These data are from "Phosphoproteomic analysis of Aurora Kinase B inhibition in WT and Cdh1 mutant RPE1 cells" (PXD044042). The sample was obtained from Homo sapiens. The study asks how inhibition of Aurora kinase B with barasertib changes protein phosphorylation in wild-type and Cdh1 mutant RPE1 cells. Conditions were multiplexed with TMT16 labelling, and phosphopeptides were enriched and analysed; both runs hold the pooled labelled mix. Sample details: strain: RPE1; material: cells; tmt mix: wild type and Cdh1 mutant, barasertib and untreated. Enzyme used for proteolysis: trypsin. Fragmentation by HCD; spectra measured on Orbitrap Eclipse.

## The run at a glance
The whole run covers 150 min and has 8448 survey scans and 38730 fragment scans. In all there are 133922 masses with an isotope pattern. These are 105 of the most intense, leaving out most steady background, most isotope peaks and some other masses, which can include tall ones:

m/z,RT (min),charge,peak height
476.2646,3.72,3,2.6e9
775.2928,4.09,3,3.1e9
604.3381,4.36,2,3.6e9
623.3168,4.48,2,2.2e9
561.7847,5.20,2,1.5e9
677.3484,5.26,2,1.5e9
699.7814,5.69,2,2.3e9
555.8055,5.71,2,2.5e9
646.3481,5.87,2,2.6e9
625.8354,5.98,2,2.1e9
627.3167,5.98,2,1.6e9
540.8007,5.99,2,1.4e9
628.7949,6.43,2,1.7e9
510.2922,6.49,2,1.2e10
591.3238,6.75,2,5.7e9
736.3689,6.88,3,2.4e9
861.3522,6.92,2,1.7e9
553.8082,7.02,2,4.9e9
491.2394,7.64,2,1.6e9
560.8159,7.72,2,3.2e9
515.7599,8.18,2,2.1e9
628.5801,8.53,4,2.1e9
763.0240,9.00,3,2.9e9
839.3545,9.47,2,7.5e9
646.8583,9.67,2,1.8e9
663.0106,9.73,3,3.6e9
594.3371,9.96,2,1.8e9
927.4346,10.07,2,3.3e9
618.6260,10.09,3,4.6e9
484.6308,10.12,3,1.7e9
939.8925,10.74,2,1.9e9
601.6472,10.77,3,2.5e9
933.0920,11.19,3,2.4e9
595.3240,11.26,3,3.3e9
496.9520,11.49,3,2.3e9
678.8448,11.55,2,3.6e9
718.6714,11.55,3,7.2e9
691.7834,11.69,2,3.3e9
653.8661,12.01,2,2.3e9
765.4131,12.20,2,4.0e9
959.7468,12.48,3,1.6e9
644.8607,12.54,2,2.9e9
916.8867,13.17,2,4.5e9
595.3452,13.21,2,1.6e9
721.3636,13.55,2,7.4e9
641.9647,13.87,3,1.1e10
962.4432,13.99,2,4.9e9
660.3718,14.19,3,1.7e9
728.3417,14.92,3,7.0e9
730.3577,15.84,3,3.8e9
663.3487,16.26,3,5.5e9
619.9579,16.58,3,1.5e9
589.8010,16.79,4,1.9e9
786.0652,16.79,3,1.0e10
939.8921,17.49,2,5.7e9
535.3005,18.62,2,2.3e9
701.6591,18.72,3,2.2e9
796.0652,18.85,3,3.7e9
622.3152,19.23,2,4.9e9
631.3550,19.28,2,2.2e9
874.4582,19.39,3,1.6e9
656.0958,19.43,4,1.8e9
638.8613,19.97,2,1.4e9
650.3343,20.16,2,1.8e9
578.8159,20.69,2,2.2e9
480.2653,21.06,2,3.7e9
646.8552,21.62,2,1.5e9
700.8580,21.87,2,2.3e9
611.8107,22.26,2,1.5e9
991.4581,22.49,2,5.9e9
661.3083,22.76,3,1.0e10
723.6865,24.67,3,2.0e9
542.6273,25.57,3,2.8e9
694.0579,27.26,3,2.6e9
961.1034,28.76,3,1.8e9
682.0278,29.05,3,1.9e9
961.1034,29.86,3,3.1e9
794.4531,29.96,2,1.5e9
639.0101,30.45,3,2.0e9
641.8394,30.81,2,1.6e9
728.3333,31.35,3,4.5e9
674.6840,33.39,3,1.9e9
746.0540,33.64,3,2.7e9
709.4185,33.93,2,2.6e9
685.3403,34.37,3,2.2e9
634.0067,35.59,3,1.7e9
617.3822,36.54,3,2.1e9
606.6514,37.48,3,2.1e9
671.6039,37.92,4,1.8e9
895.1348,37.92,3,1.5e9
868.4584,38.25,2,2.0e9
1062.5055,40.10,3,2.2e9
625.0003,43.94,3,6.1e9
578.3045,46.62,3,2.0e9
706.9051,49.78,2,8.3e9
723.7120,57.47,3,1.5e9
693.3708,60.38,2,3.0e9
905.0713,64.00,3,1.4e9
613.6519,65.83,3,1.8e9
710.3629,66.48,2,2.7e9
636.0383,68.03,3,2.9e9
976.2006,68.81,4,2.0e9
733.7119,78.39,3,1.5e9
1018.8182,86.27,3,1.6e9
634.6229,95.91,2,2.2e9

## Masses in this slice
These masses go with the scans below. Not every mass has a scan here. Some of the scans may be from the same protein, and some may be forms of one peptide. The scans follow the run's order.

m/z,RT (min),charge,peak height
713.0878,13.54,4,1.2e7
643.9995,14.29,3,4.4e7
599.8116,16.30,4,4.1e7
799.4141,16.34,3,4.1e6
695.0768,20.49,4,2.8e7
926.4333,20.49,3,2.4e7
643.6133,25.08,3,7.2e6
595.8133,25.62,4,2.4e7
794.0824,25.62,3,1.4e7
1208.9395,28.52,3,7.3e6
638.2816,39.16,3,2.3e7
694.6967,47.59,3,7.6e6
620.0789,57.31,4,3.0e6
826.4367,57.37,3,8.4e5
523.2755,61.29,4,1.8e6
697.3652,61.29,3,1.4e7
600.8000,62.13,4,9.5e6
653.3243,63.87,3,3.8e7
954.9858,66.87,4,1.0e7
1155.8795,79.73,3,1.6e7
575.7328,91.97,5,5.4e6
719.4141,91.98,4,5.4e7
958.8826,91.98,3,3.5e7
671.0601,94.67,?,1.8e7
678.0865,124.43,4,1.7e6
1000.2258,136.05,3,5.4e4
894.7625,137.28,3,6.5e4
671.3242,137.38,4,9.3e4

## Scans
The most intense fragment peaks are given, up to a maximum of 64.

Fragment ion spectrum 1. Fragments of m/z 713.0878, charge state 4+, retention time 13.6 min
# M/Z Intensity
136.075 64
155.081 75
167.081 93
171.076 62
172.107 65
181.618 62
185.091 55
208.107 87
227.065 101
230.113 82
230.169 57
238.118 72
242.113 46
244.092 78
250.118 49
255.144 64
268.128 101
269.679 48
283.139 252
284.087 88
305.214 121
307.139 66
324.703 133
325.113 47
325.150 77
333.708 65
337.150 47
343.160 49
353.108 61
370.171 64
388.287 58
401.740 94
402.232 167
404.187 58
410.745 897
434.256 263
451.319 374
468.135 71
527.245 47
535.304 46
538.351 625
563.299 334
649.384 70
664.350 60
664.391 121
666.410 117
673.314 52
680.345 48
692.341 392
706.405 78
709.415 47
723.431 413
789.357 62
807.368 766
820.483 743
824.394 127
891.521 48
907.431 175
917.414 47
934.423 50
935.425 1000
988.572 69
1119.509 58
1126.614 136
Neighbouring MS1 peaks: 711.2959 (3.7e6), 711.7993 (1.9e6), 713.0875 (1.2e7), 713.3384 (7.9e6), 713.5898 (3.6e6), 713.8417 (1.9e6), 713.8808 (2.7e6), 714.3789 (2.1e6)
Assignments: {"y1": 451.319, "y2": 538.351, "y2^2": 269.679, "y3": 666.410, "y3^2": 333.708, "y4": 723.431, "y5": 820.483, "y5^2": 410.745, "y6": 891.521, "y7": 988.572, "b1": 434.256, "b2": 563.299, "b3": 692.341, "b4": 807.368, "b5": 935.425, "b7": 1119.509, "y3-17": 649.384, "y3-18^2": 324.703, "y4-17": 706.405, "y5-18^2": 401.740, "y5-17^2": 402.232, "b4-18": 789.357, "b5-18": 917.414, "a2": 535.304, "a3": 664.350, "a5": 907.431, "int PG": 155.081, "int PS-18": 167.081, "int PS": 185.091, "int TQ": 230.113, "int DQ": 244.092, "int PGQ": 283.139, "int PGQS": 370.171, "whole tag": 305.214}
Likeliest peptide: [+304.2071]-EEEDQPSTSATQSS[+79.9663]PAPGQSK[+304.2071] [tentative, 45%]; else [+304.2071]-EEEDQPSTS[+79.9663]ATQSSPAPGQSK[+304.2071] [speculative, 20%]; else [+304.2071]-EEEDQPSTSATQS[+79.9663]SPAPGQSK[+304.2071] [speculative, 15%]; else [+304.2071]-EEEDQPSTSAT[+79.9663]QSSPAPGQSK[+304.2071] [speculative, 10%]
The fragments leave the site open.

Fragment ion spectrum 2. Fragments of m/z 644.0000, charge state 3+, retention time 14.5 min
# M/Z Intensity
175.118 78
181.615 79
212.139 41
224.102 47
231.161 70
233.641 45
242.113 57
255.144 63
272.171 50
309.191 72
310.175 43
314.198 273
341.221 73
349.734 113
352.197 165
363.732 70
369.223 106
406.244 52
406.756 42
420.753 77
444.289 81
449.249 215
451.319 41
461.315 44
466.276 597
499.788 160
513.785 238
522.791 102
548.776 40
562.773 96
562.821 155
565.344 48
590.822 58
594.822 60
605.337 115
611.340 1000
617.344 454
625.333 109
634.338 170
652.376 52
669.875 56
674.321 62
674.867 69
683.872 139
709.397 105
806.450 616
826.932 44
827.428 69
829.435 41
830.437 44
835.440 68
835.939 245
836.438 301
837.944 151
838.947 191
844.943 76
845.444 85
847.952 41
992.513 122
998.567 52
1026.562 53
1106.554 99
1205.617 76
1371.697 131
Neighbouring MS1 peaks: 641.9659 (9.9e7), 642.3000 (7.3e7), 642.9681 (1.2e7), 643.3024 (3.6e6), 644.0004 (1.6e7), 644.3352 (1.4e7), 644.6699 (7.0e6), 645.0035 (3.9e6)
Assignments: {"y1": 175.118, "y2": 272.171, "y3": 369.223, "y4": 466.276, "y4^2": 233.641, "y5": 565.344, "y6": 652.376, "y7": 709.397, "y8": 806.450, "y10": 992.513, "y11": 1106.554, "y12": 1205.617, "b1": 461.315, "b1^2": 231.161, "b7^2": 562.773, "y2-17": 255.144, "y3-17": 352.197, "y4-17": 449.249, "y14-98": 1371.697, "b3-98^2": 314.198, "b4-98^2": 363.732, "b5-98^2": 420.753, "b7-98": 1026.562, "b7-98^2": 513.785, "b9-98^2": 590.822, "b10-98^2": 634.338, "b10-18^2": 674.321, "b11-98^2": 683.872, "precursor-98^3": 611.340, "int PGS-18": 224.102, "int PGS": 242.113}
Likeliest peptide: [+304.2071]-RPS[+79.9663]VNGEPGSVPPPR [firm, 99%]

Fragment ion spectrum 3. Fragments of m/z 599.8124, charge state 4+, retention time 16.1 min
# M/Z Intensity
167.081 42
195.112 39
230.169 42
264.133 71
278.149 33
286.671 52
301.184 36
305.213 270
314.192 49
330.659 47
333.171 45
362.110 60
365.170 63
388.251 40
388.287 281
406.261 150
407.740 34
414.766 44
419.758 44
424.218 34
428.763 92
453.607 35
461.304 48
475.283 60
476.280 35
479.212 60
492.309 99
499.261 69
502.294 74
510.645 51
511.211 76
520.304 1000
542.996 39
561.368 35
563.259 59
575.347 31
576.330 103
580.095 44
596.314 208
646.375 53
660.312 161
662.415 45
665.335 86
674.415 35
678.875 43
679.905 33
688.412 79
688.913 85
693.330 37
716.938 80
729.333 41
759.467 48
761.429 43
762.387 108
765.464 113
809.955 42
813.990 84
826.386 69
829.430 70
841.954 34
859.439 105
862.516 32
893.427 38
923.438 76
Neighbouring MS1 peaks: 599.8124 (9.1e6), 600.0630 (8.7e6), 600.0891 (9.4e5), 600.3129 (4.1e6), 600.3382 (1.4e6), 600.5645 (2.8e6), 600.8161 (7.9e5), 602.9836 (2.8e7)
Assignments: {"y5": 563.259, "y6": 660.312, "y6^2": 330.659, "y9^2": 511.211, "b1": 406.261, "b2": 520.304, "b7^2": 688.412, "y5-64": 499.261, "y6-64": 596.314, "y7-98": 729.333, "y7-98^2": 365.170, "y8-98": 826.386, "y9-98": 923.438, "y9-64^2": 479.212, "b2-18": 502.294, "b7-17^2": 679.905, "a2": 492.309, "int PPS[+79.9663]": 362.110, "int PPTQ": 424.218, "int TQK[+304.2071]": 662.415, "int PTQK[+304.2071]": 759.467, "whole tag": 305.213, "b7^2 13C": 688.913}
Likeliest peptide: [+304.2071]-TNPPTQK[+304.2071]PPS[+79.9663]PPM[+15.9949]SGR [good, 90%]

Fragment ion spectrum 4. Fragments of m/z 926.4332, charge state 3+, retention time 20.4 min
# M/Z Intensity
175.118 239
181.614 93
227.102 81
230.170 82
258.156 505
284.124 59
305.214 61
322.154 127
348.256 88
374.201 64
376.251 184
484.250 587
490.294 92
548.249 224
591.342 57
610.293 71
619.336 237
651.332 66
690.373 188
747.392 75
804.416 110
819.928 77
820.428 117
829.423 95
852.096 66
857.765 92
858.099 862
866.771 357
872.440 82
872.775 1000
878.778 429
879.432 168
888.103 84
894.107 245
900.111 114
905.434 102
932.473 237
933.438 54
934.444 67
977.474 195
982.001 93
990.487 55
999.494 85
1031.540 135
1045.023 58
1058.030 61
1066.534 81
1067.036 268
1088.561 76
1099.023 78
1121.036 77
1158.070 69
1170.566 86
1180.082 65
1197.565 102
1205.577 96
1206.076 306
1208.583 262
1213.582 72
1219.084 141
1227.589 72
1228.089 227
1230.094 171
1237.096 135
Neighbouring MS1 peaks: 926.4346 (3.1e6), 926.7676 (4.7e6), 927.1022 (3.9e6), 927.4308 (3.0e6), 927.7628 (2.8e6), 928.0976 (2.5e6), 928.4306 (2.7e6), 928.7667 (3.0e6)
Assignments: {"y1": 175.118, "y2": 322.154, "y4": 548.249, "b1": 376.251, "b2": 490.294, "b3": 619.336, "b4": 690.373, "b5": 747.392, "b6": 804.416, "b7": 932.473, "b8": 1031.540, "b9": 1088.561, "b14^2": 819.928, "y2-64": 258.156, "y4-64": 484.250, "y10-98": 1197.565, "b19-98^2": 1066.534, "a1": 348.256, "a3": 591.342, "int GPE": 284.124, "whole tag": 305.214, "b14^2 13C": 820.428}
Likeliest peptide: [+304.2071]-ANEAGGQVGPEAPRPPETS[+79.9663]PEM[+15.9949]R [good, 90%]; else [+304.2071]-ANEAGGQVGPEAPRPPET[+79.9663]SPEM[+15.9949]R [speculative, 10%]
The fragments leave the site open.

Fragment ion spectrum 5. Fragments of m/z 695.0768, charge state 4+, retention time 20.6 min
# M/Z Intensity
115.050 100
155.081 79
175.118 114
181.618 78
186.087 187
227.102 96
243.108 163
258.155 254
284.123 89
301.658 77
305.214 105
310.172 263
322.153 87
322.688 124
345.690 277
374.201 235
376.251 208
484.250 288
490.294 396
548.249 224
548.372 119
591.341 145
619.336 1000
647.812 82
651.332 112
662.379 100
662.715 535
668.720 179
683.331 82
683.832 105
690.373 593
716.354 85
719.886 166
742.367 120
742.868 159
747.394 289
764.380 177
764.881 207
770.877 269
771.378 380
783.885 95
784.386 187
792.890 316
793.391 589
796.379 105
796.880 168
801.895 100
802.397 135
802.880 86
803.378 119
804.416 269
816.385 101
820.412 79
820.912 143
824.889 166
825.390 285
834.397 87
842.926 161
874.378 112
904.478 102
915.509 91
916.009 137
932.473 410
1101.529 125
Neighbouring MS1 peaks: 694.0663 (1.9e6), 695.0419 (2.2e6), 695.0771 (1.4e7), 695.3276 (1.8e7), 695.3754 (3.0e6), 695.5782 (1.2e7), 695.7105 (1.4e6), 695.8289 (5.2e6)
Same neutral mass as scan 4, in a different charge state and at about the same time. Recurring here: that scan's b3, b4, b5, b6, b7, y1, y2 and y4.
Assignments: {"y1": 175.118, "y2": 322.153, "y4": 548.249, "b1": 376.251, "b2": 490.294, "b3": 619.336, "b4": 690.373, "b5": 747.394, "b6": 804.416, "b7": 932.473, "y2-64": 258.155, "y4-64": 484.250, "y11-98^2": 647.812, "y12-98^2": 683.331, "y14-98^2": 796.379, "y15-98^2": 824.889, "a3": 591.341, "a4": 662.379, "a7": 904.478, "int AGG": 186.087, "int GGQ": 243.108, "int GPE": 284.123, "whole tag": 305.214, "y12-98^2 13C": 683.832, "y14-98^2 13C": 796.880, "y15-98^2 13C": 825.390}
Likeliest peptide: [+304.2071]-ANEAGGQVGPEAPRPPETS[+79.9663]PEM[+15.9949]R [good, 90%]; else [+304.2071]-ANEAGGQVGPEAPRPPET[+79.9663]SPEM[+15.9949]R [speculative, 10%]
The fragments leave the site open.

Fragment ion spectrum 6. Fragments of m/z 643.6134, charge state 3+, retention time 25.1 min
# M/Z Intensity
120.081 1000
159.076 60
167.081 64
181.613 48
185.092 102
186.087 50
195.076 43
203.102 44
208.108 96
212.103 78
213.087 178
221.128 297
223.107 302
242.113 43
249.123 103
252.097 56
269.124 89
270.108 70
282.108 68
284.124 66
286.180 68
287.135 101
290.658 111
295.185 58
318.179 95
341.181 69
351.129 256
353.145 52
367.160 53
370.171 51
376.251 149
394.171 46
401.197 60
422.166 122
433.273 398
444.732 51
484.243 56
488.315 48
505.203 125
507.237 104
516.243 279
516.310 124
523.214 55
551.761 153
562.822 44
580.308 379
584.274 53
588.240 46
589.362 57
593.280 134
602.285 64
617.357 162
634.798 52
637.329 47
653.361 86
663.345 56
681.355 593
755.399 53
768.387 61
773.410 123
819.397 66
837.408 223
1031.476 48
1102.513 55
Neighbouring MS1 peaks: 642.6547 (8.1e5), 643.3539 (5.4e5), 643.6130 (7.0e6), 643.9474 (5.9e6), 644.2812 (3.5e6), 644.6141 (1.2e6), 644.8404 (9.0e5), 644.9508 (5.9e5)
Assignments: {"y2": 223.107, "b1": 376.251, "b2": 433.273, "b3": 580.308, "b4": 681.355, "b5": 768.387, "b3-64": 516.310, "b4-64": 617.357, "b4-18": 663.345, "b6-98": 837.408, "a4": 653.361, "int TGQ-18": 269.124, "int PDA": 284.124, "int TGQ": 287.135, "imm(F)": 120.081}
Likeliest peptide: [+304.2071]-AGM[+15.9949]TSS[+79.9663]PDATTGQTFG [good, 85%]

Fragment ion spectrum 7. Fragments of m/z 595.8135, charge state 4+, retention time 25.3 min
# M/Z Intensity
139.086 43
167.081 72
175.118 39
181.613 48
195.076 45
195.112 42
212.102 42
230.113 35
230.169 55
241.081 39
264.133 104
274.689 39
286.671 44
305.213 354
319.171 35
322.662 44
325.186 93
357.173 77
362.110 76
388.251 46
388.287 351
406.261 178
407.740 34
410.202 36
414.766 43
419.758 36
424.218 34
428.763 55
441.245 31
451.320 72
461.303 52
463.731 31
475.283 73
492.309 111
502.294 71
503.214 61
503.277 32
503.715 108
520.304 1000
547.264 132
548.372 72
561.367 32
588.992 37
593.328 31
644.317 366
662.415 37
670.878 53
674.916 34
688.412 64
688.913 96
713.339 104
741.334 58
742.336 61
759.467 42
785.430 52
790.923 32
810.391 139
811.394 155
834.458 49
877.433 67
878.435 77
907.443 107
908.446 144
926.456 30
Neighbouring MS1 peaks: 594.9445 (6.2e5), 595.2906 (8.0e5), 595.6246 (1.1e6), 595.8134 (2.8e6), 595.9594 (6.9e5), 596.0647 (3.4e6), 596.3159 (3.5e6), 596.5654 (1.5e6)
Relative to scan 3, the neutral mass is about 16.00 Da lighter. Shared peaks include that scan's b1, b2 and b7^2. Moved by the same mass, divided by the ion's charge: that scan's y5 to 547.264, y6 to 644.317, y6^2 to 322.662, y9^2 to 503.214.
Assignments: {"y1": 175.118, "y3": 319.171, "y5": 547.264, "y6": 644.317, "y6^2": 322.662, "y9^2": 503.214, "b1": 406.261, "b2": 520.304, "b7^2": 688.412, "y7-98": 713.339, "y7-98^2": 357.173, "y8-98": 810.391, "y9-98": 907.443, "b2-18": 502.294, "b2-17": 503.277, "a2": 492.309, "int PP": 195.112, "int NP": 212.102, "int TQ": 230.113, "int PPS[+79.9663]": 362.110, "int NPPT": 410.202, "int PPTQ": 424.218, "int QK[+304.2071]": 561.367, "int TQK[+304.2071]": 662.415, "int PTQK[+304.2071]": 759.467, "whole tag": 305.213, "b7^2 13C": 688.913}
Likeliest peptide: [+304.2071]-TNPPTQK[+304.2071]PPS[+79.9663]PPMSGR [firm, 99%]

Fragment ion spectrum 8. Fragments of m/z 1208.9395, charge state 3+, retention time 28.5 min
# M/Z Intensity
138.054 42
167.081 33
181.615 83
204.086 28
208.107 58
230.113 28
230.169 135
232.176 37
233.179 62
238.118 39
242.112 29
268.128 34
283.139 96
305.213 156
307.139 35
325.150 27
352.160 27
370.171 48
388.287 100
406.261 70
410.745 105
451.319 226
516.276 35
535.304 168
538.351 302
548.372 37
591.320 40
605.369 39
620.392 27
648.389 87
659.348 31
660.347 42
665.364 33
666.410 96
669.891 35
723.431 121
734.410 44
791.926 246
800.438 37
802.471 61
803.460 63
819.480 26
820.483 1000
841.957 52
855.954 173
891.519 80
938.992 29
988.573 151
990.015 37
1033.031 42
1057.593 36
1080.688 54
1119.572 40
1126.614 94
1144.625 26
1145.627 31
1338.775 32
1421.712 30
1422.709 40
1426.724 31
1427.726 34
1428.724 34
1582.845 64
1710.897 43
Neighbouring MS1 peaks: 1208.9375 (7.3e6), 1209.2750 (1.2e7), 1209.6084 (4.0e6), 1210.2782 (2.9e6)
Assignments: {"y1": 451.319, "y2": 538.351, "y3": 666.410, "y4": 723.431, "y5": 820.483, "y5^2": 410.745, "y6": 891.519, "y7": 988.573, "b1": 406.261, "b2": 535.304, "b3": 648.389, "b4": 1080.688, "b5^2": 605.369, "b6": 1338.775, "b6^2": 669.891, "b7^2": 734.410, "b8": 1582.845, "b8^2": 791.926, "b9": 1710.897, "b9^2": 855.954, "y5-18": 802.471, "y5-17": 803.460, "y8-18": 1057.593, "y9-18": 1144.625, "b11-98^2": 938.992, "b13-98^2": 1033.031, "a3": 620.392, "int TQ": 230.113, "int PGQ": 283.139, "int PGQS": 370.171, "whole tag": 305.213, "y9-18 13C": 1145.627}
Likeliest peptide: [+304.2071]-TEIK[+304.2071]EEEDQPS[+79.9663]TSATQSSPAPGQSK[+304.2071] [tentative, 45%]; else [+304.2071]-TEIK[+304.2071]EEEDQPSTSATQSS[+79.9663]PAPGQSK[+304.2071] [tentative, 40%]; else [+304.2071]-TEIK[+304.2071]EEEDQPSTS[+79.9663]ATQSSPAPGQSK[+304.2071] [speculative, 5%]
The fragments leave the site open.

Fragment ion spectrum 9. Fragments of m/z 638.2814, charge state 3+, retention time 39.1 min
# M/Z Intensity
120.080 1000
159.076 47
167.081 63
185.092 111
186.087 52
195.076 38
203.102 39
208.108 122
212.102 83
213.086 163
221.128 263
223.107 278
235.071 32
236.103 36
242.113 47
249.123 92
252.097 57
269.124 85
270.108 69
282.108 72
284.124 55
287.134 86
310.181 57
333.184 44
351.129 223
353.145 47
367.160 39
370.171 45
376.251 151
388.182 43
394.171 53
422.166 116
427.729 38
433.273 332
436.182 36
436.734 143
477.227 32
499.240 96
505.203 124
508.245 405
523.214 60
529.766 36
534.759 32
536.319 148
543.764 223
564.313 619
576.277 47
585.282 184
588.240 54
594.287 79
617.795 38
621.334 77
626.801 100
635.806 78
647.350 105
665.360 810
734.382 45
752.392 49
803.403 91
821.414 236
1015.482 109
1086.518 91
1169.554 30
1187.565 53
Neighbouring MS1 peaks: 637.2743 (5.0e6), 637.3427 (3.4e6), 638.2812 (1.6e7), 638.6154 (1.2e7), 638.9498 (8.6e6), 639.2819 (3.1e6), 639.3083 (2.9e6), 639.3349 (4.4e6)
Compared with scan 6, this peptide measures about 16.00 Da lighter. Recurring here: that scan's b1, b2 and y2. Shifted by that mass: that scan's b3 to 564.313, b4 to 665.360, b5 to 752.392.
Assignments: {"y2": 223.107, "b1": 376.251, "b2": 433.273, "b3": 564.313, "b4": 665.360, "b5": 752.392, "b4-18": 647.350, "b5-18": 734.382, "b6-98": 821.414, "a3": 536.319, "int TG": 159.076, "int PD-28": 185.092, "int GQ": 186.087, "int TT": 203.102, "int PD": 213.086, "int TF-28": 221.128, "int TF": 249.123, "int TGQ-18": 269.124, "int PDA": 284.124, "int TGQ": 287.134, "int TTGQ": 388.182, "imm(F)": 120.080}
Likeliest peptide: [+304.2071]-AGMTSS[+79.9663]PDATTGQTFG [fair, 80%]

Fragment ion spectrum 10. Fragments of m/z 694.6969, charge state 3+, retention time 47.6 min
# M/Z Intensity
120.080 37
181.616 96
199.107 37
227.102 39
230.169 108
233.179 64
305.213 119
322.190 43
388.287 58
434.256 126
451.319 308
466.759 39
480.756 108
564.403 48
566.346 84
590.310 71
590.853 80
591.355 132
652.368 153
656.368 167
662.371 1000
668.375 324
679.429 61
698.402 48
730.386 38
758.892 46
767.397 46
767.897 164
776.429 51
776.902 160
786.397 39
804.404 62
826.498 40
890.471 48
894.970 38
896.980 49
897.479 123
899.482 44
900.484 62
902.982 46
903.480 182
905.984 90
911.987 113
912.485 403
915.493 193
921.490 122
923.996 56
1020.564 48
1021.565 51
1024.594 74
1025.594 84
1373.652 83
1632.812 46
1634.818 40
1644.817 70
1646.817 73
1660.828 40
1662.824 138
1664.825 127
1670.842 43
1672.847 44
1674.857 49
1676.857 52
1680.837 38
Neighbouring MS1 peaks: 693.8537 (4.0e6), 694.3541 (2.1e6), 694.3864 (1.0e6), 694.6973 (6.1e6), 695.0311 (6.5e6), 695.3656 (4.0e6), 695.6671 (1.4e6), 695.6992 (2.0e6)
Assignments: {"y1": 451.319, "y2": 566.346, "y3": 679.429, "y4": 826.498, "y6": 1024.594, "y7^2": 590.853, "b1": 434.256, "b3-98": 590.310, "b5-98": 804.404, "b6-98^2": 480.756, "b11-98^2": 767.397, "imm(F)": 120.080, "whole tag": 305.213, "y6 13C": 1025.594}
Likeliest peptide: [+304.2071]-ES[+79.9663]SVDRPTFLDK[+304.2071] [tentative, 55%]; else [+304.2071]-ESS[+79.9663]VDRPTFLDK[+304.2071] [tentative, 45%]
The fragments leave the site open.

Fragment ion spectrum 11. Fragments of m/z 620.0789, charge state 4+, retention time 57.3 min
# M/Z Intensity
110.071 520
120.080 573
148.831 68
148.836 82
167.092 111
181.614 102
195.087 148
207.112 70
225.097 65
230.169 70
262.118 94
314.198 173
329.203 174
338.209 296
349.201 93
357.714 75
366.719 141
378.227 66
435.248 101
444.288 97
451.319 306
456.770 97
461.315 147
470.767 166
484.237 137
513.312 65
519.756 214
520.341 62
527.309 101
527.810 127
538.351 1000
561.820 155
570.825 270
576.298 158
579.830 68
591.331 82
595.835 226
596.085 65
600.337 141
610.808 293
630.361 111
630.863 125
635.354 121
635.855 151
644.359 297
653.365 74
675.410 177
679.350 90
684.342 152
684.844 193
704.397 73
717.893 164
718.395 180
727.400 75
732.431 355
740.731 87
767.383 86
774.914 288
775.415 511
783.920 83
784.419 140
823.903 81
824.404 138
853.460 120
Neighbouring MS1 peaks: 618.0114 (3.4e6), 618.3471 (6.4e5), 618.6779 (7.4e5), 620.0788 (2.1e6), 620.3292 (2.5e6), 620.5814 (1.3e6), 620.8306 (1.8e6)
Assignments: {"y1": 451.319, "y2": 538.351, "y3": 675.410, "y3^2": 338.209, "y4": 732.431, "y4^2": 366.719, "b1": 461.315, "b5^2": 484.237, "b6^2": 519.756, "b7^2": 576.298, "b11^2": 823.903, "y2-18": 520.341, "y3-18^2": 329.203, "y4-18^2": 357.714, "b3-98^2": 314.198, "b4-98^2": 378.227, "b5-98^2": 435.248, "b6-98^2": 470.767, "b7-98^2": 527.309, "b8-98^2": 570.825, "b8-18^2": 610.808, "b9-98^2": 644.359, "b9-18^2": 684.342, "b10-98^2": 717.893, "b11-98^2": 774.914, "int GH-28": 167.092, "int GH": 195.087, "int HS": 225.097, "int FN": 262.118, "imm(H)": 110.071, "imm(F)": 120.080, "b7-98^2 13C": 527.810, "b9-18^2 13C": 684.844, "b10-98^2 13C": 718.395, "b11-98^2 13C": 775.415, "b11^2 13C": 824.404}
Likeliest peptide: [+304.2071]-RPS[+79.9663]QNAISFFNVGHSK[+304.2071] [firm, 99%]

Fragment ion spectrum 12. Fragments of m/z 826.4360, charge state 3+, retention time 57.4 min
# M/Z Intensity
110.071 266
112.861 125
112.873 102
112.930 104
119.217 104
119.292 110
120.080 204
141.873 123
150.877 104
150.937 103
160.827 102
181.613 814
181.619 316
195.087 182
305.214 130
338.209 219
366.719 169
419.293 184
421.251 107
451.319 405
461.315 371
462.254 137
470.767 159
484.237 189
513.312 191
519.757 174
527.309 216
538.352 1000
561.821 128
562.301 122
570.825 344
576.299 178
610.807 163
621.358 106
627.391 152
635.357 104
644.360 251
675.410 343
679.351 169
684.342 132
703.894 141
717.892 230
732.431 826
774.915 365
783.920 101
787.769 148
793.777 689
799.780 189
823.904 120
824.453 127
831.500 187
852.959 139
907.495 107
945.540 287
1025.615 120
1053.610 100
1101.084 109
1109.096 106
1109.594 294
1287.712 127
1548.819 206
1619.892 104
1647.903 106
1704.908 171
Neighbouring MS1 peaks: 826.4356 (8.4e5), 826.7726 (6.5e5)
The same neutral mass as scan 11, at another charge and at about the same time. The peaks in common include that scan's b7^2, b11^2, y1, y2, y3, y3^2, y4 and y4^2.
Assignments: {"y1": 451.319, "y2": 538.352, "y3": 675.410, "y3^2": 338.209, "y4": 732.431, "y4^2": 366.719, "y5": 831.500, "y6": 945.540, "b1": 461.315, "b5^2": 484.237, "b6^2": 519.757, "b7^2": 576.299, "b11^2": 823.904, "b3-98": 627.391, "b6-98^2": 470.767, "b7-98": 1053.610, "b7-98^2": 527.309, "b8-98^2": 570.825, "b8-18^2": 610.807, "b9-98": 1287.712, "b9-98^2": 644.360, "b9-18^2": 684.342, "b10-98^2": 717.892, "b11-98": 1548.819, "b11-98^2": 774.915, "b12-98": 1647.903, "b12-98^2": 824.453, "b13-98": 1704.908, "b13-98^2": 852.959, "precursor-98^3": 793.777, "int GH": 195.087, "imm(H)": 110.071, "imm(F)": 120.080, "whole tag": 305.214}
Likeliest peptide: [+304.2071]-RPS[+79.9663]QNAISFFNVGHSK[+304.2071] [firm, 99%]

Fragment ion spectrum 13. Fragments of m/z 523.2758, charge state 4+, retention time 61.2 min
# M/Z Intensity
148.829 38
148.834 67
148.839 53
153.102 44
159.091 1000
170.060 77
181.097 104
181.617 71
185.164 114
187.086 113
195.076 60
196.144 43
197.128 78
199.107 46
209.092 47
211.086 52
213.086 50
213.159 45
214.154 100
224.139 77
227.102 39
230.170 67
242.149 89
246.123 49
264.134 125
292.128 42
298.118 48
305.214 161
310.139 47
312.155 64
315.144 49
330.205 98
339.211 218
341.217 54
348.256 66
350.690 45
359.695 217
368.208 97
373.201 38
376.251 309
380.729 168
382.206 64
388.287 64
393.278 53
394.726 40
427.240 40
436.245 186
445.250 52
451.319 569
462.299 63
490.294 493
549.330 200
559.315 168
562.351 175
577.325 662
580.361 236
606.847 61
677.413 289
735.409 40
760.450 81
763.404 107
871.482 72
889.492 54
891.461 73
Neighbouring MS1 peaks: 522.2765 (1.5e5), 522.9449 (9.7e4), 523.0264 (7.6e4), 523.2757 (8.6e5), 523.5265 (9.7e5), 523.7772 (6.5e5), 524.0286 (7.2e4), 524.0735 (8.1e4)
Assignments: {"y1": 451.319, "y2": 580.361, "y3": 677.413, "y3^2": 339.211, "b1": 376.251, "b2": 490.294, "b3": 577.325, "b4": 763.404, "b5": 891.461, "y2-18": 562.351, "y3-18^2": 330.205, "y4-98": 760.450, "y4-98^2": 380.729, "y5-98": 889.492, "y5-98^2": 445.250, "b3-18": 559.315, "a1": 348.256, "a2": 462.299, "a3": 549.330, "a4": 735.409, "int LV-28": 185.164, "int PE-28": 199.107, "int PE-18": 209.092, "int LV": 213.159, "int QL-28": 214.154, "int PE": 227.102, "int QL": 242.149, "int WQ": 315.144, "int QLV": 341.217, "imm(W)": 159.091, "whole tag": 305.214}
Likeliest peptide: [+304.2071]-ANSWQLVET[+79.9663]PEK[+304.2071] [firm, 99%]

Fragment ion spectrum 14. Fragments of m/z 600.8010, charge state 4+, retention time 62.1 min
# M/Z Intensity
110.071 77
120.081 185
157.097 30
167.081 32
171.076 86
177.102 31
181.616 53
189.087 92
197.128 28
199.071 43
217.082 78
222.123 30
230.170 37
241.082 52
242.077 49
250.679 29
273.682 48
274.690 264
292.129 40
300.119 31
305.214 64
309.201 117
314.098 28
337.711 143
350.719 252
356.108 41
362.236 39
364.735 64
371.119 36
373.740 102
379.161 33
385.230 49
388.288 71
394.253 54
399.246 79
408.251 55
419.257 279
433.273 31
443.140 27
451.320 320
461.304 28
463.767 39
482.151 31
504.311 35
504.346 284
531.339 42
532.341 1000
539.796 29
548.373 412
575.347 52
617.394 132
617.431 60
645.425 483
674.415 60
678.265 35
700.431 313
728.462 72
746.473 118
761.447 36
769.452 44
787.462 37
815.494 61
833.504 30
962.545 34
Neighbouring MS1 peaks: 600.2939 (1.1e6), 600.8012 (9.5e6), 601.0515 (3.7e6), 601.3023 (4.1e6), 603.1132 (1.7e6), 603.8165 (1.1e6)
Assignments: {"y1": 451.320, "y2": 548.373, "y2^2": 274.690, "b1": 362.236, "b2": 419.257, "b3": 532.341, "b4": 645.425, "b5": 746.473, "b6": 833.504, "b7": 962.545, "y3-98": 617.394, "y3-98^2": 309.201, "b5-18": 728.462, "b6-18": 815.494, "a3": 504.346, "a4": 617.431, "int TS-18": 171.076, "int TS": 189.087, "int SE-18": 199.071, "int SE": 217.082, "int SGF": 292.129, "int SGFS": 379.161, "imm(F)": 120.081, "whole tag": 305.214}
Likeliest peptide: [+304.2071]-GGLLTSEEDSGFSTS[+79.9663]PK[+304.2071] [firm, 98%]

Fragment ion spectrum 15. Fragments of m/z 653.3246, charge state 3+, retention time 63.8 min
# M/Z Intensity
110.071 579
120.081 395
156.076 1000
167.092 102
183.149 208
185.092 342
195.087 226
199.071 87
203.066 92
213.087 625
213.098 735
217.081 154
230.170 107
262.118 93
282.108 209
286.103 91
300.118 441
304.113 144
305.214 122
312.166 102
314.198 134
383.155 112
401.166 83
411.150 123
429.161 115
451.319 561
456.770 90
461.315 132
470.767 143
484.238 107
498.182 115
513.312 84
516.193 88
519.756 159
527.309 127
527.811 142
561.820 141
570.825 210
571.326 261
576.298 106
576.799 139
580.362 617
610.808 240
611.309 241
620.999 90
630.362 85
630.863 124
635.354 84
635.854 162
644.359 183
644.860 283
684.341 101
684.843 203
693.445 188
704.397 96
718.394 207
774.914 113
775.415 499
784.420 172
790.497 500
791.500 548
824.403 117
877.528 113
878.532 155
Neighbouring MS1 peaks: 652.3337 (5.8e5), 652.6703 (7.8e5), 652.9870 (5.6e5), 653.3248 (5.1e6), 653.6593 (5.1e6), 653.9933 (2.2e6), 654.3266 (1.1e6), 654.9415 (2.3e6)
Relative to scan 12, this peptide measures about 519.33 Da lighter. Recurring here: that scan's b1, b5^2, b6^2 and b7^2. Shifted by that mass: scan 12's y3 to 156.076 (y1 here), y4 to 213.098 (y2 here), y5 to 312.166 (y3 here).
Assignments: {"y1": 156.076, "y2": 213.098, "y3": 312.166, "b1": 461.315, "b5^2": 484.238, "b6^2": 519.756, "b7^2": 576.298, "y2-18": 195.087, "b3-98^2": 314.198, "b6-98^2": 470.767, "b7-98^2": 527.309, "b8-98^2": 570.825, "b8-18^2": 610.808, "b9-98^2": 644.359, "b9-18^2": 684.341, "b11-98^2": 774.914, "imm(H)": 110.071, "imm(F)": 120.081, "whole tag": 305.214, "b7-98^2 13C": 527.811, "b8-98^2 13C": 571.326, "b7^2 13C": 576.799, "b8-18^2 13C": 611.309, "b9-98^2 13C": 644.860}
Likeliest peptide: [+304.2071]-RPS[+79.9663]QNAISFFNVGH [firm, 99%]

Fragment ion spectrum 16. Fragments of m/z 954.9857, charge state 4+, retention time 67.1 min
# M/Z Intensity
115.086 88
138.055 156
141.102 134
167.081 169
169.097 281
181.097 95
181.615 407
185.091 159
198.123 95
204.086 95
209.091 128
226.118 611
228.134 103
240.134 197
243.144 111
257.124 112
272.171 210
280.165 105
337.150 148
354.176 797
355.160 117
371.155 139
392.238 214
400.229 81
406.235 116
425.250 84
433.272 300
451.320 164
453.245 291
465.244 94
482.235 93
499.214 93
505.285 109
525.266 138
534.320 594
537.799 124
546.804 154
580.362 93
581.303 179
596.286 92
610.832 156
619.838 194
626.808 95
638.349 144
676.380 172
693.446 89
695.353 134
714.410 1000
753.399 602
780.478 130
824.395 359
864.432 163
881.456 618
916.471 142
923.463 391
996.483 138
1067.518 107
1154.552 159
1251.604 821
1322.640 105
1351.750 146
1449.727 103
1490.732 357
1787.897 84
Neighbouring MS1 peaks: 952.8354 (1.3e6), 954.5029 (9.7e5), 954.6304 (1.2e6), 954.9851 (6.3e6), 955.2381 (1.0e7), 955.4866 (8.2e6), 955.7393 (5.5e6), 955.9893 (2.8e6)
Assignments: {"y2": 272.171, "y3": 400.229, "y6": 753.399, "y7": 881.456, "y8": 996.483, "y9": 1067.518, "y10": 1154.552, "y11": 1251.604, "y12": 1322.640, "y14": 1490.732, "y17": 1787.897, "b1": 433.272, "b2": 534.320, "b10": 1449.727, "y7-17": 864.432, "b4-98": 714.410, "b10-98": 1351.750, "int PA-28": 141.102, "int PS-18": 167.081, "int PA": 169.097, "int PS": 185.091, "int PQ-28": 198.123, "int PQ": 226.118, "int QV": 228.134, "int PAA": 240.134, "int QQ": 257.124, "int PQQ": 354.176, "int PSAD": 371.155, "int PQQV": 453.245, "int QPQQ": 482.235, "int PSADQ": 499.214, "int PPTTQ": 525.266, "int PQQVQ": 581.303, "int PPTTQL": 638.349}
Likeliest peptide: [+304.2071]-QTPT[+79.9663]PPTTQLPQQVQPSLPAAPSADQPQQQPR [good, 90%]

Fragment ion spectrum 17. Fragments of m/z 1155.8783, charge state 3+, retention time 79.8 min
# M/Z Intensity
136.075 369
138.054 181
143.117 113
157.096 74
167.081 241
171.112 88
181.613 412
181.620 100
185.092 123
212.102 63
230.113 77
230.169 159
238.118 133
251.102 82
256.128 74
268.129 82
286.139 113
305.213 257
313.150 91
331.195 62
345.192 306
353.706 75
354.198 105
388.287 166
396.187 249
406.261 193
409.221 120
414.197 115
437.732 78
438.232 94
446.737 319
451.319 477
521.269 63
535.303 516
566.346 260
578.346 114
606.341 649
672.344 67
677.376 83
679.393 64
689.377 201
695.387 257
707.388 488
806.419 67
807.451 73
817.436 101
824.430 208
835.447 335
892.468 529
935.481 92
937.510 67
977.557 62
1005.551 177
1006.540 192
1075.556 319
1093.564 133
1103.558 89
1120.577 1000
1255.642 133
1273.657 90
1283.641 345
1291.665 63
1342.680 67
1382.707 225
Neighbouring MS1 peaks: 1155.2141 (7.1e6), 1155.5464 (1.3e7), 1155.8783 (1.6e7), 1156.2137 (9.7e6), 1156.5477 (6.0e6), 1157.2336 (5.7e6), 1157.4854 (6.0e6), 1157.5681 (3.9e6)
Assignments: none made
Likeliest peptide: none found

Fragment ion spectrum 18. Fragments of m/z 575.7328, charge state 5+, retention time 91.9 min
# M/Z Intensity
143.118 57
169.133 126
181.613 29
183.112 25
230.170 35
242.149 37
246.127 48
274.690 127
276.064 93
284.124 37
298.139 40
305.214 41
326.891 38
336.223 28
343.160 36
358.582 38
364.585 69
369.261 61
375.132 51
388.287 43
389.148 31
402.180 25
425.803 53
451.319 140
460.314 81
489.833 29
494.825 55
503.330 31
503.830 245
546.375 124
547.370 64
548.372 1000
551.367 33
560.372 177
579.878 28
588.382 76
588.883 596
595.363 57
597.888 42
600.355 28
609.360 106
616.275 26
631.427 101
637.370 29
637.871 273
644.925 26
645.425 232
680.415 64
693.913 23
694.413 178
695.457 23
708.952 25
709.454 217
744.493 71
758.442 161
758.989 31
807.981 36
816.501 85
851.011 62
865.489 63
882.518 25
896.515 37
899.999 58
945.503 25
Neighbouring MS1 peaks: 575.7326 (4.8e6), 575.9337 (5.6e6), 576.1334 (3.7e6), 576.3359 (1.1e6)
Assignments: {"y1": 451.319, "y2": 548.372, "y2^2": 274.690, "y4": 744.493, "b1^2": 369.261, "b2^2": 425.803, "b5^2": 609.360, "b6^2": 637.871, "b7^2": 694.413, "b8^2": 758.442, "b9^2": 807.981, "b10^2": 865.489, "b11^2": 945.503, "b3-98^2": 460.314, "b4-98^2": 503.830, "b5-98^2": 560.372, "b5-18^2": 600.355, "b6-98^2": 588.883, "b7-98^2": 645.425, "b8-98^2": 709.454, "b9-98^2": 758.989, "b10-98^2": 816.501, "b11-98^2": 896.515, "int IQ": 242.149, "int DC[+57.0215]": 276.064, "int QVD": 343.160, "int VDC[+57.0215]": 375.132, "int DC[+57.0215]I": 389.148, "int C[+57.0215]IQ": 402.180, "whole tag": 305.214}
Likeliest peptide: [+304.2071]-K[+304.2071]LS[+79.9663]SIGIQVDC[+57.0215]IQPVPK[+304.2071] [good, 90%]; else [+304.2071]-K[+304.2071]LSS[+79.9663]IGIQVDC[+57.0215]IQPVPK[+304.2071] [speculative, 10%]
The fragments leave the site open.

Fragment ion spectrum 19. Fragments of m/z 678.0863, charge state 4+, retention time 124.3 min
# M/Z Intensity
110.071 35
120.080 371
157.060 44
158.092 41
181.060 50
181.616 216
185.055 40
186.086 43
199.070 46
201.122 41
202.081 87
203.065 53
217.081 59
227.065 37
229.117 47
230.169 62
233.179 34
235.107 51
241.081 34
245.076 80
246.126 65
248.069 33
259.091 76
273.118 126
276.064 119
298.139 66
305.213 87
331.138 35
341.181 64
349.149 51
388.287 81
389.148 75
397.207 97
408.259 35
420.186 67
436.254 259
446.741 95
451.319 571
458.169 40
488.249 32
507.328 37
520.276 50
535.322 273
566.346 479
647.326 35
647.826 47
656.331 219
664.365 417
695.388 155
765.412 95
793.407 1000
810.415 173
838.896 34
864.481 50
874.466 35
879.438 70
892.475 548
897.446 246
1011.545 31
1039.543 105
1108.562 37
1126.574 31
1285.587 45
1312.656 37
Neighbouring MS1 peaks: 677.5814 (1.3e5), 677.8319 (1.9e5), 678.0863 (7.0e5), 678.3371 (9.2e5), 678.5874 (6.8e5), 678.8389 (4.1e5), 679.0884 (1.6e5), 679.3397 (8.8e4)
Assignments: {"y1": 451.319, "y2": 566.346, "y3": 695.388, "y4": 810.415, "y5": 897.446, "y8": 1285.587, "b1": 436.254, "b2": 535.322, "b3": 664.365, "b4": 793.407, "b5": 892.475, "b6": 1039.543, "b7": 1126.574, "y5-18": 879.438, "b5-18": 874.466, "b7-18": 1108.562, "a1": 408.259, "a2": 507.328, "a4": 765.412, "a5": 864.481, "a6": 1011.545, "int NA-28": 158.092, "int SD-18": 185.055, "int NA": 186.086, "int LS": 201.122, "int SN": 202.081, "int SD": 203.065, "int DE-28": 217.081, "int DE-18": 227.065, "int VE": 229.117, "int FS": 235.107, "int EE-18": 241.081, "int DE": 245.076, "int DC[+57.0215]-28": 248.069, "int EE": 259.091, "int SNA": 273.118, "int DC[+57.0215]": 276.064, "int FSN-18": 331.138, "int FSN": 349.149, "int IDC[+57.0215]": 389.148, "int FSNA": 420.186, "imm(F)": 120.080, "whole tag": 305.213}
Likeliest peptide: [+304.2071]-MVEEVFSNAIDC[+57.0215]LSDEDK[+304.2071] [firm, 99%]

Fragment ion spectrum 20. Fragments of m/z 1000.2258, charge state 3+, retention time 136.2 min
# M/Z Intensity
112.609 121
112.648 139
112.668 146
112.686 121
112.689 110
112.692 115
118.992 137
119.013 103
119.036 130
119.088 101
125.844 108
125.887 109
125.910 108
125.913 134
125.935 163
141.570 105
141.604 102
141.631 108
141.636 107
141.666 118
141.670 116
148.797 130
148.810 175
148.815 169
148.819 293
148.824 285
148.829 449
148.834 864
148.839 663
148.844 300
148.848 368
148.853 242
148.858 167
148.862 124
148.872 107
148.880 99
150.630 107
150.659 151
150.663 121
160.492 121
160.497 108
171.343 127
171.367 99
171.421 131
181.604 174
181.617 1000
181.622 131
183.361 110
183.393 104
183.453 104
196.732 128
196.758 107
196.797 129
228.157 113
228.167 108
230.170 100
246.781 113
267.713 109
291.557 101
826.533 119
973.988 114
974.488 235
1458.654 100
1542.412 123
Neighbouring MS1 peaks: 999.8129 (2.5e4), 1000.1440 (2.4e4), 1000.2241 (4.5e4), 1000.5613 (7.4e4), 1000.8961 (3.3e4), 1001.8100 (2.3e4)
Assignments: {"y4": 826.533, "b12^2": 973.988, "b12^2 13C": 974.488}
Likeliest peptide: [+304.2071]-DK[+304.2071]DDELSFMEGAIIYVIK[+304.2071] [tentative, 60%]

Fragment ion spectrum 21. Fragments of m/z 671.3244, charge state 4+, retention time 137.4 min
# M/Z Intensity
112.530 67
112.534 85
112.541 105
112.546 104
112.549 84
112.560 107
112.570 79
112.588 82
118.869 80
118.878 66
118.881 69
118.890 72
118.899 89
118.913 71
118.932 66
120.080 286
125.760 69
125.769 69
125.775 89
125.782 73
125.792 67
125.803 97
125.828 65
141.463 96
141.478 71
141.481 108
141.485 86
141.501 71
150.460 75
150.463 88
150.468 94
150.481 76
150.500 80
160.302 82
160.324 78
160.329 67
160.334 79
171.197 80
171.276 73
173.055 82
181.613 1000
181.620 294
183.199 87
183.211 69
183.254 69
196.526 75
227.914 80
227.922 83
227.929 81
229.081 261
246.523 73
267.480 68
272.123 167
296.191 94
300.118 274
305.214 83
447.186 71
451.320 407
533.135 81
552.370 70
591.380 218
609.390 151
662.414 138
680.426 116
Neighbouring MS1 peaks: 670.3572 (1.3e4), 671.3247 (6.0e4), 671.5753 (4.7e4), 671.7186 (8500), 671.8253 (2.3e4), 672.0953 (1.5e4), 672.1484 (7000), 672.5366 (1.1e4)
Assignments: {"y1": 451.320, "y2": 552.370, "y3": 609.390, "y4": 680.426, "b2": 229.081, "b3": 300.118, "b4": 447.186, "y3-18": 591.380, "y3-18^2": 296.191, "y4-18": 662.414, "a3": 272.123, "imm(F)": 120.080, "whole tag": 305.214}
Likeliest peptide: [+42.0106]-ADAFGDELFSVFEGDSTTAAGTK[+304.2071] [good, 90%]

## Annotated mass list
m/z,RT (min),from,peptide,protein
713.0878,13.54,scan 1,[+304.2071]-EEEDQPSTSATQSS[+79.9663]PAPGQSK[+304.2071] (site uncertain),EP300
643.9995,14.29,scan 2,[+304.2071]-RPS[+79.9663]VNGEPGSVPPPR,EHBP1L1
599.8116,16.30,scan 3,[+304.2071]-TNPPTQK[+304.2071]PPS[+79.9663]PPM[+15.9949]SGR,ABI1
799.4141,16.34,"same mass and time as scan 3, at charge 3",[+304.2071]-TNPPTQK[+304.2071]PPS[+79.9663]PPM[+15.9949]SGR,ABI1
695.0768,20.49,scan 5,[+304.2071]-ANEAGGQVGPEAPRPPETS[+79.9663]PEM[+15.9949]R (site uncertain),EHBP1L1
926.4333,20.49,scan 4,[+304.2071]-ANEAGGQVGPEAPRPPETS[+79.9663]PEM[+15.9949]R (site uncertain),EHBP1L1
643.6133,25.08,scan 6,[+304.2071]-AGM[+15.9949]TSS[+79.9663]PDATTGQTFG,ZNF148
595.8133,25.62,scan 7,[+304.2071]-TNPPTQK[+304.2071]PPS[+79.9663]PPMSGR,ABI1
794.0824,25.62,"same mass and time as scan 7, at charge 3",[+304.2071]-TNPPTQK[+304.2071]PPS[+79.9663]PPMSGR,ABI1
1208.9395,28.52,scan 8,[+304.2071]-TEIK[+304.2071]EEEDQPS[+79.9663]TSATQSSPAPGQSK[+304.2071] (site uncertain),EP300
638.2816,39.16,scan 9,[+304.2071]-AGMTSS[+79.9663]PDATTGQTFG (uncertain),"ZNF148, if the peptide is right"
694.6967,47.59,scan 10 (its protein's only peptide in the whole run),[+304.2071]-ES[+79.9663]SVDRPTFLDK[+304.2071] (site uncertain),TNRC6C (rests on one peptide)
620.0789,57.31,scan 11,[+304.2071]-RPS[+79.9663]QNAISFFNVGHSK[+304.2071],OSBPL11
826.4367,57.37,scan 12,[+304.2071]-RPS[+79.9663]QNAISFFNVGHSK[+304.2071],OSBPL11
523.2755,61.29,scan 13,[+304.2071]-ANSWQLVET[+79.9663]PEK[+304.2071],DLGAP4
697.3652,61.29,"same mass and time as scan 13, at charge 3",[+304.2071]-ANSWQLVET[+79.9663]PEK[+304.2071],DLGAP4
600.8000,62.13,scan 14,[+304.2071]-GGLLTSEEDSGFSTS[+79.9663]PK[+304.2071],ZNF148
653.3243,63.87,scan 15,[+304.2071]-RPS[+79.9663]QNAISFFNVGH,OSBPL11
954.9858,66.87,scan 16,[+304.2071]-QTPT[+79.9663]PPTTQLPQQVQPSLPAAPSADQPQQQPR,EP300
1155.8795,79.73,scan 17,unlabelled,-
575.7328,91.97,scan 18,[+304.2071]-K[+304.2071]LS[+79.9663]SIGIQVDC[+57.0215]IQPVPK[+304.2071] (site uncertain),DLGAP4
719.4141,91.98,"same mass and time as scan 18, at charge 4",[+304.2071]-K[+304.2071]LS[+79.9663]SIGIQVDC[+57.0215]IQPVPK[+304.2071] (site uncertain),DLGAP4
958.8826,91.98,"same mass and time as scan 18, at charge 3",[+304.2071]-K[+304.2071]LS[+79.9663]SIGIQVDC[+57.0215]IQPVPK[+304.2071] (site uncertain),DLGAP4
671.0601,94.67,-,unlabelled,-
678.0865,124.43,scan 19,[+304.2071]-MVEEVFSNAIDC[+57.0215]LSDEDK[+304.2071],MTREX
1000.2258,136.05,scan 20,[+304.2071]-DK[+304.2071]DDELSFMEGAIIYVIK[+304.2071] (uncertain),"ABI1, if the peptide is right"
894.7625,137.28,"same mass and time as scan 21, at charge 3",[+42.0106]-ADAFGDELFSVFEGDSTTAAGTK[+304.2071],MTREX
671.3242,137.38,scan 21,[+42.0106]-ADAFGDELFSVFEGDSTTAAGTK[+304.2071],MTREX

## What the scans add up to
- Scans 1, 8 and 16: 3 peptides of Histone acetyltransferase p300 (EP300, Q09472). These scans cover residues 884-915 and 1021-1045 of its 2414 residues.
- Scans 2, 4 and 5: 2 peptides of EH domain-binding protein 1-like protein 1 (EHBP1L1, Q8N3D4). These scans cover residues 267-289 and 1255-1269 of its 1523 residues.
- Scans 6 and 14: 2 peptides of Zinc finger protein 148 (ZNF148, Q9UQR1). These scans cover residues 292-308 and 779-794 of its 794 residues. Scan 9 may belong here too.
- Scans 11, 12 and 15: 2 peptides of Oxysterol-binding protein-related protein 11 (OSBPL11, Q9BXB4). These scans cover residues 187-202 of its 747 residues.
- Scans 13 and 18: 2 peptides of Disks large-associated protein 4 (DLGAP4, Q9Y2H0). These scans cover residues 663-679 and 907-918 of its 992 residues.
- Scans 19 and 21: 2 peptides of Exosome RNA helicase MTR4 (MTREX, P42285). These scans cover residues 2-24 and 419-436 of its 1042 residues.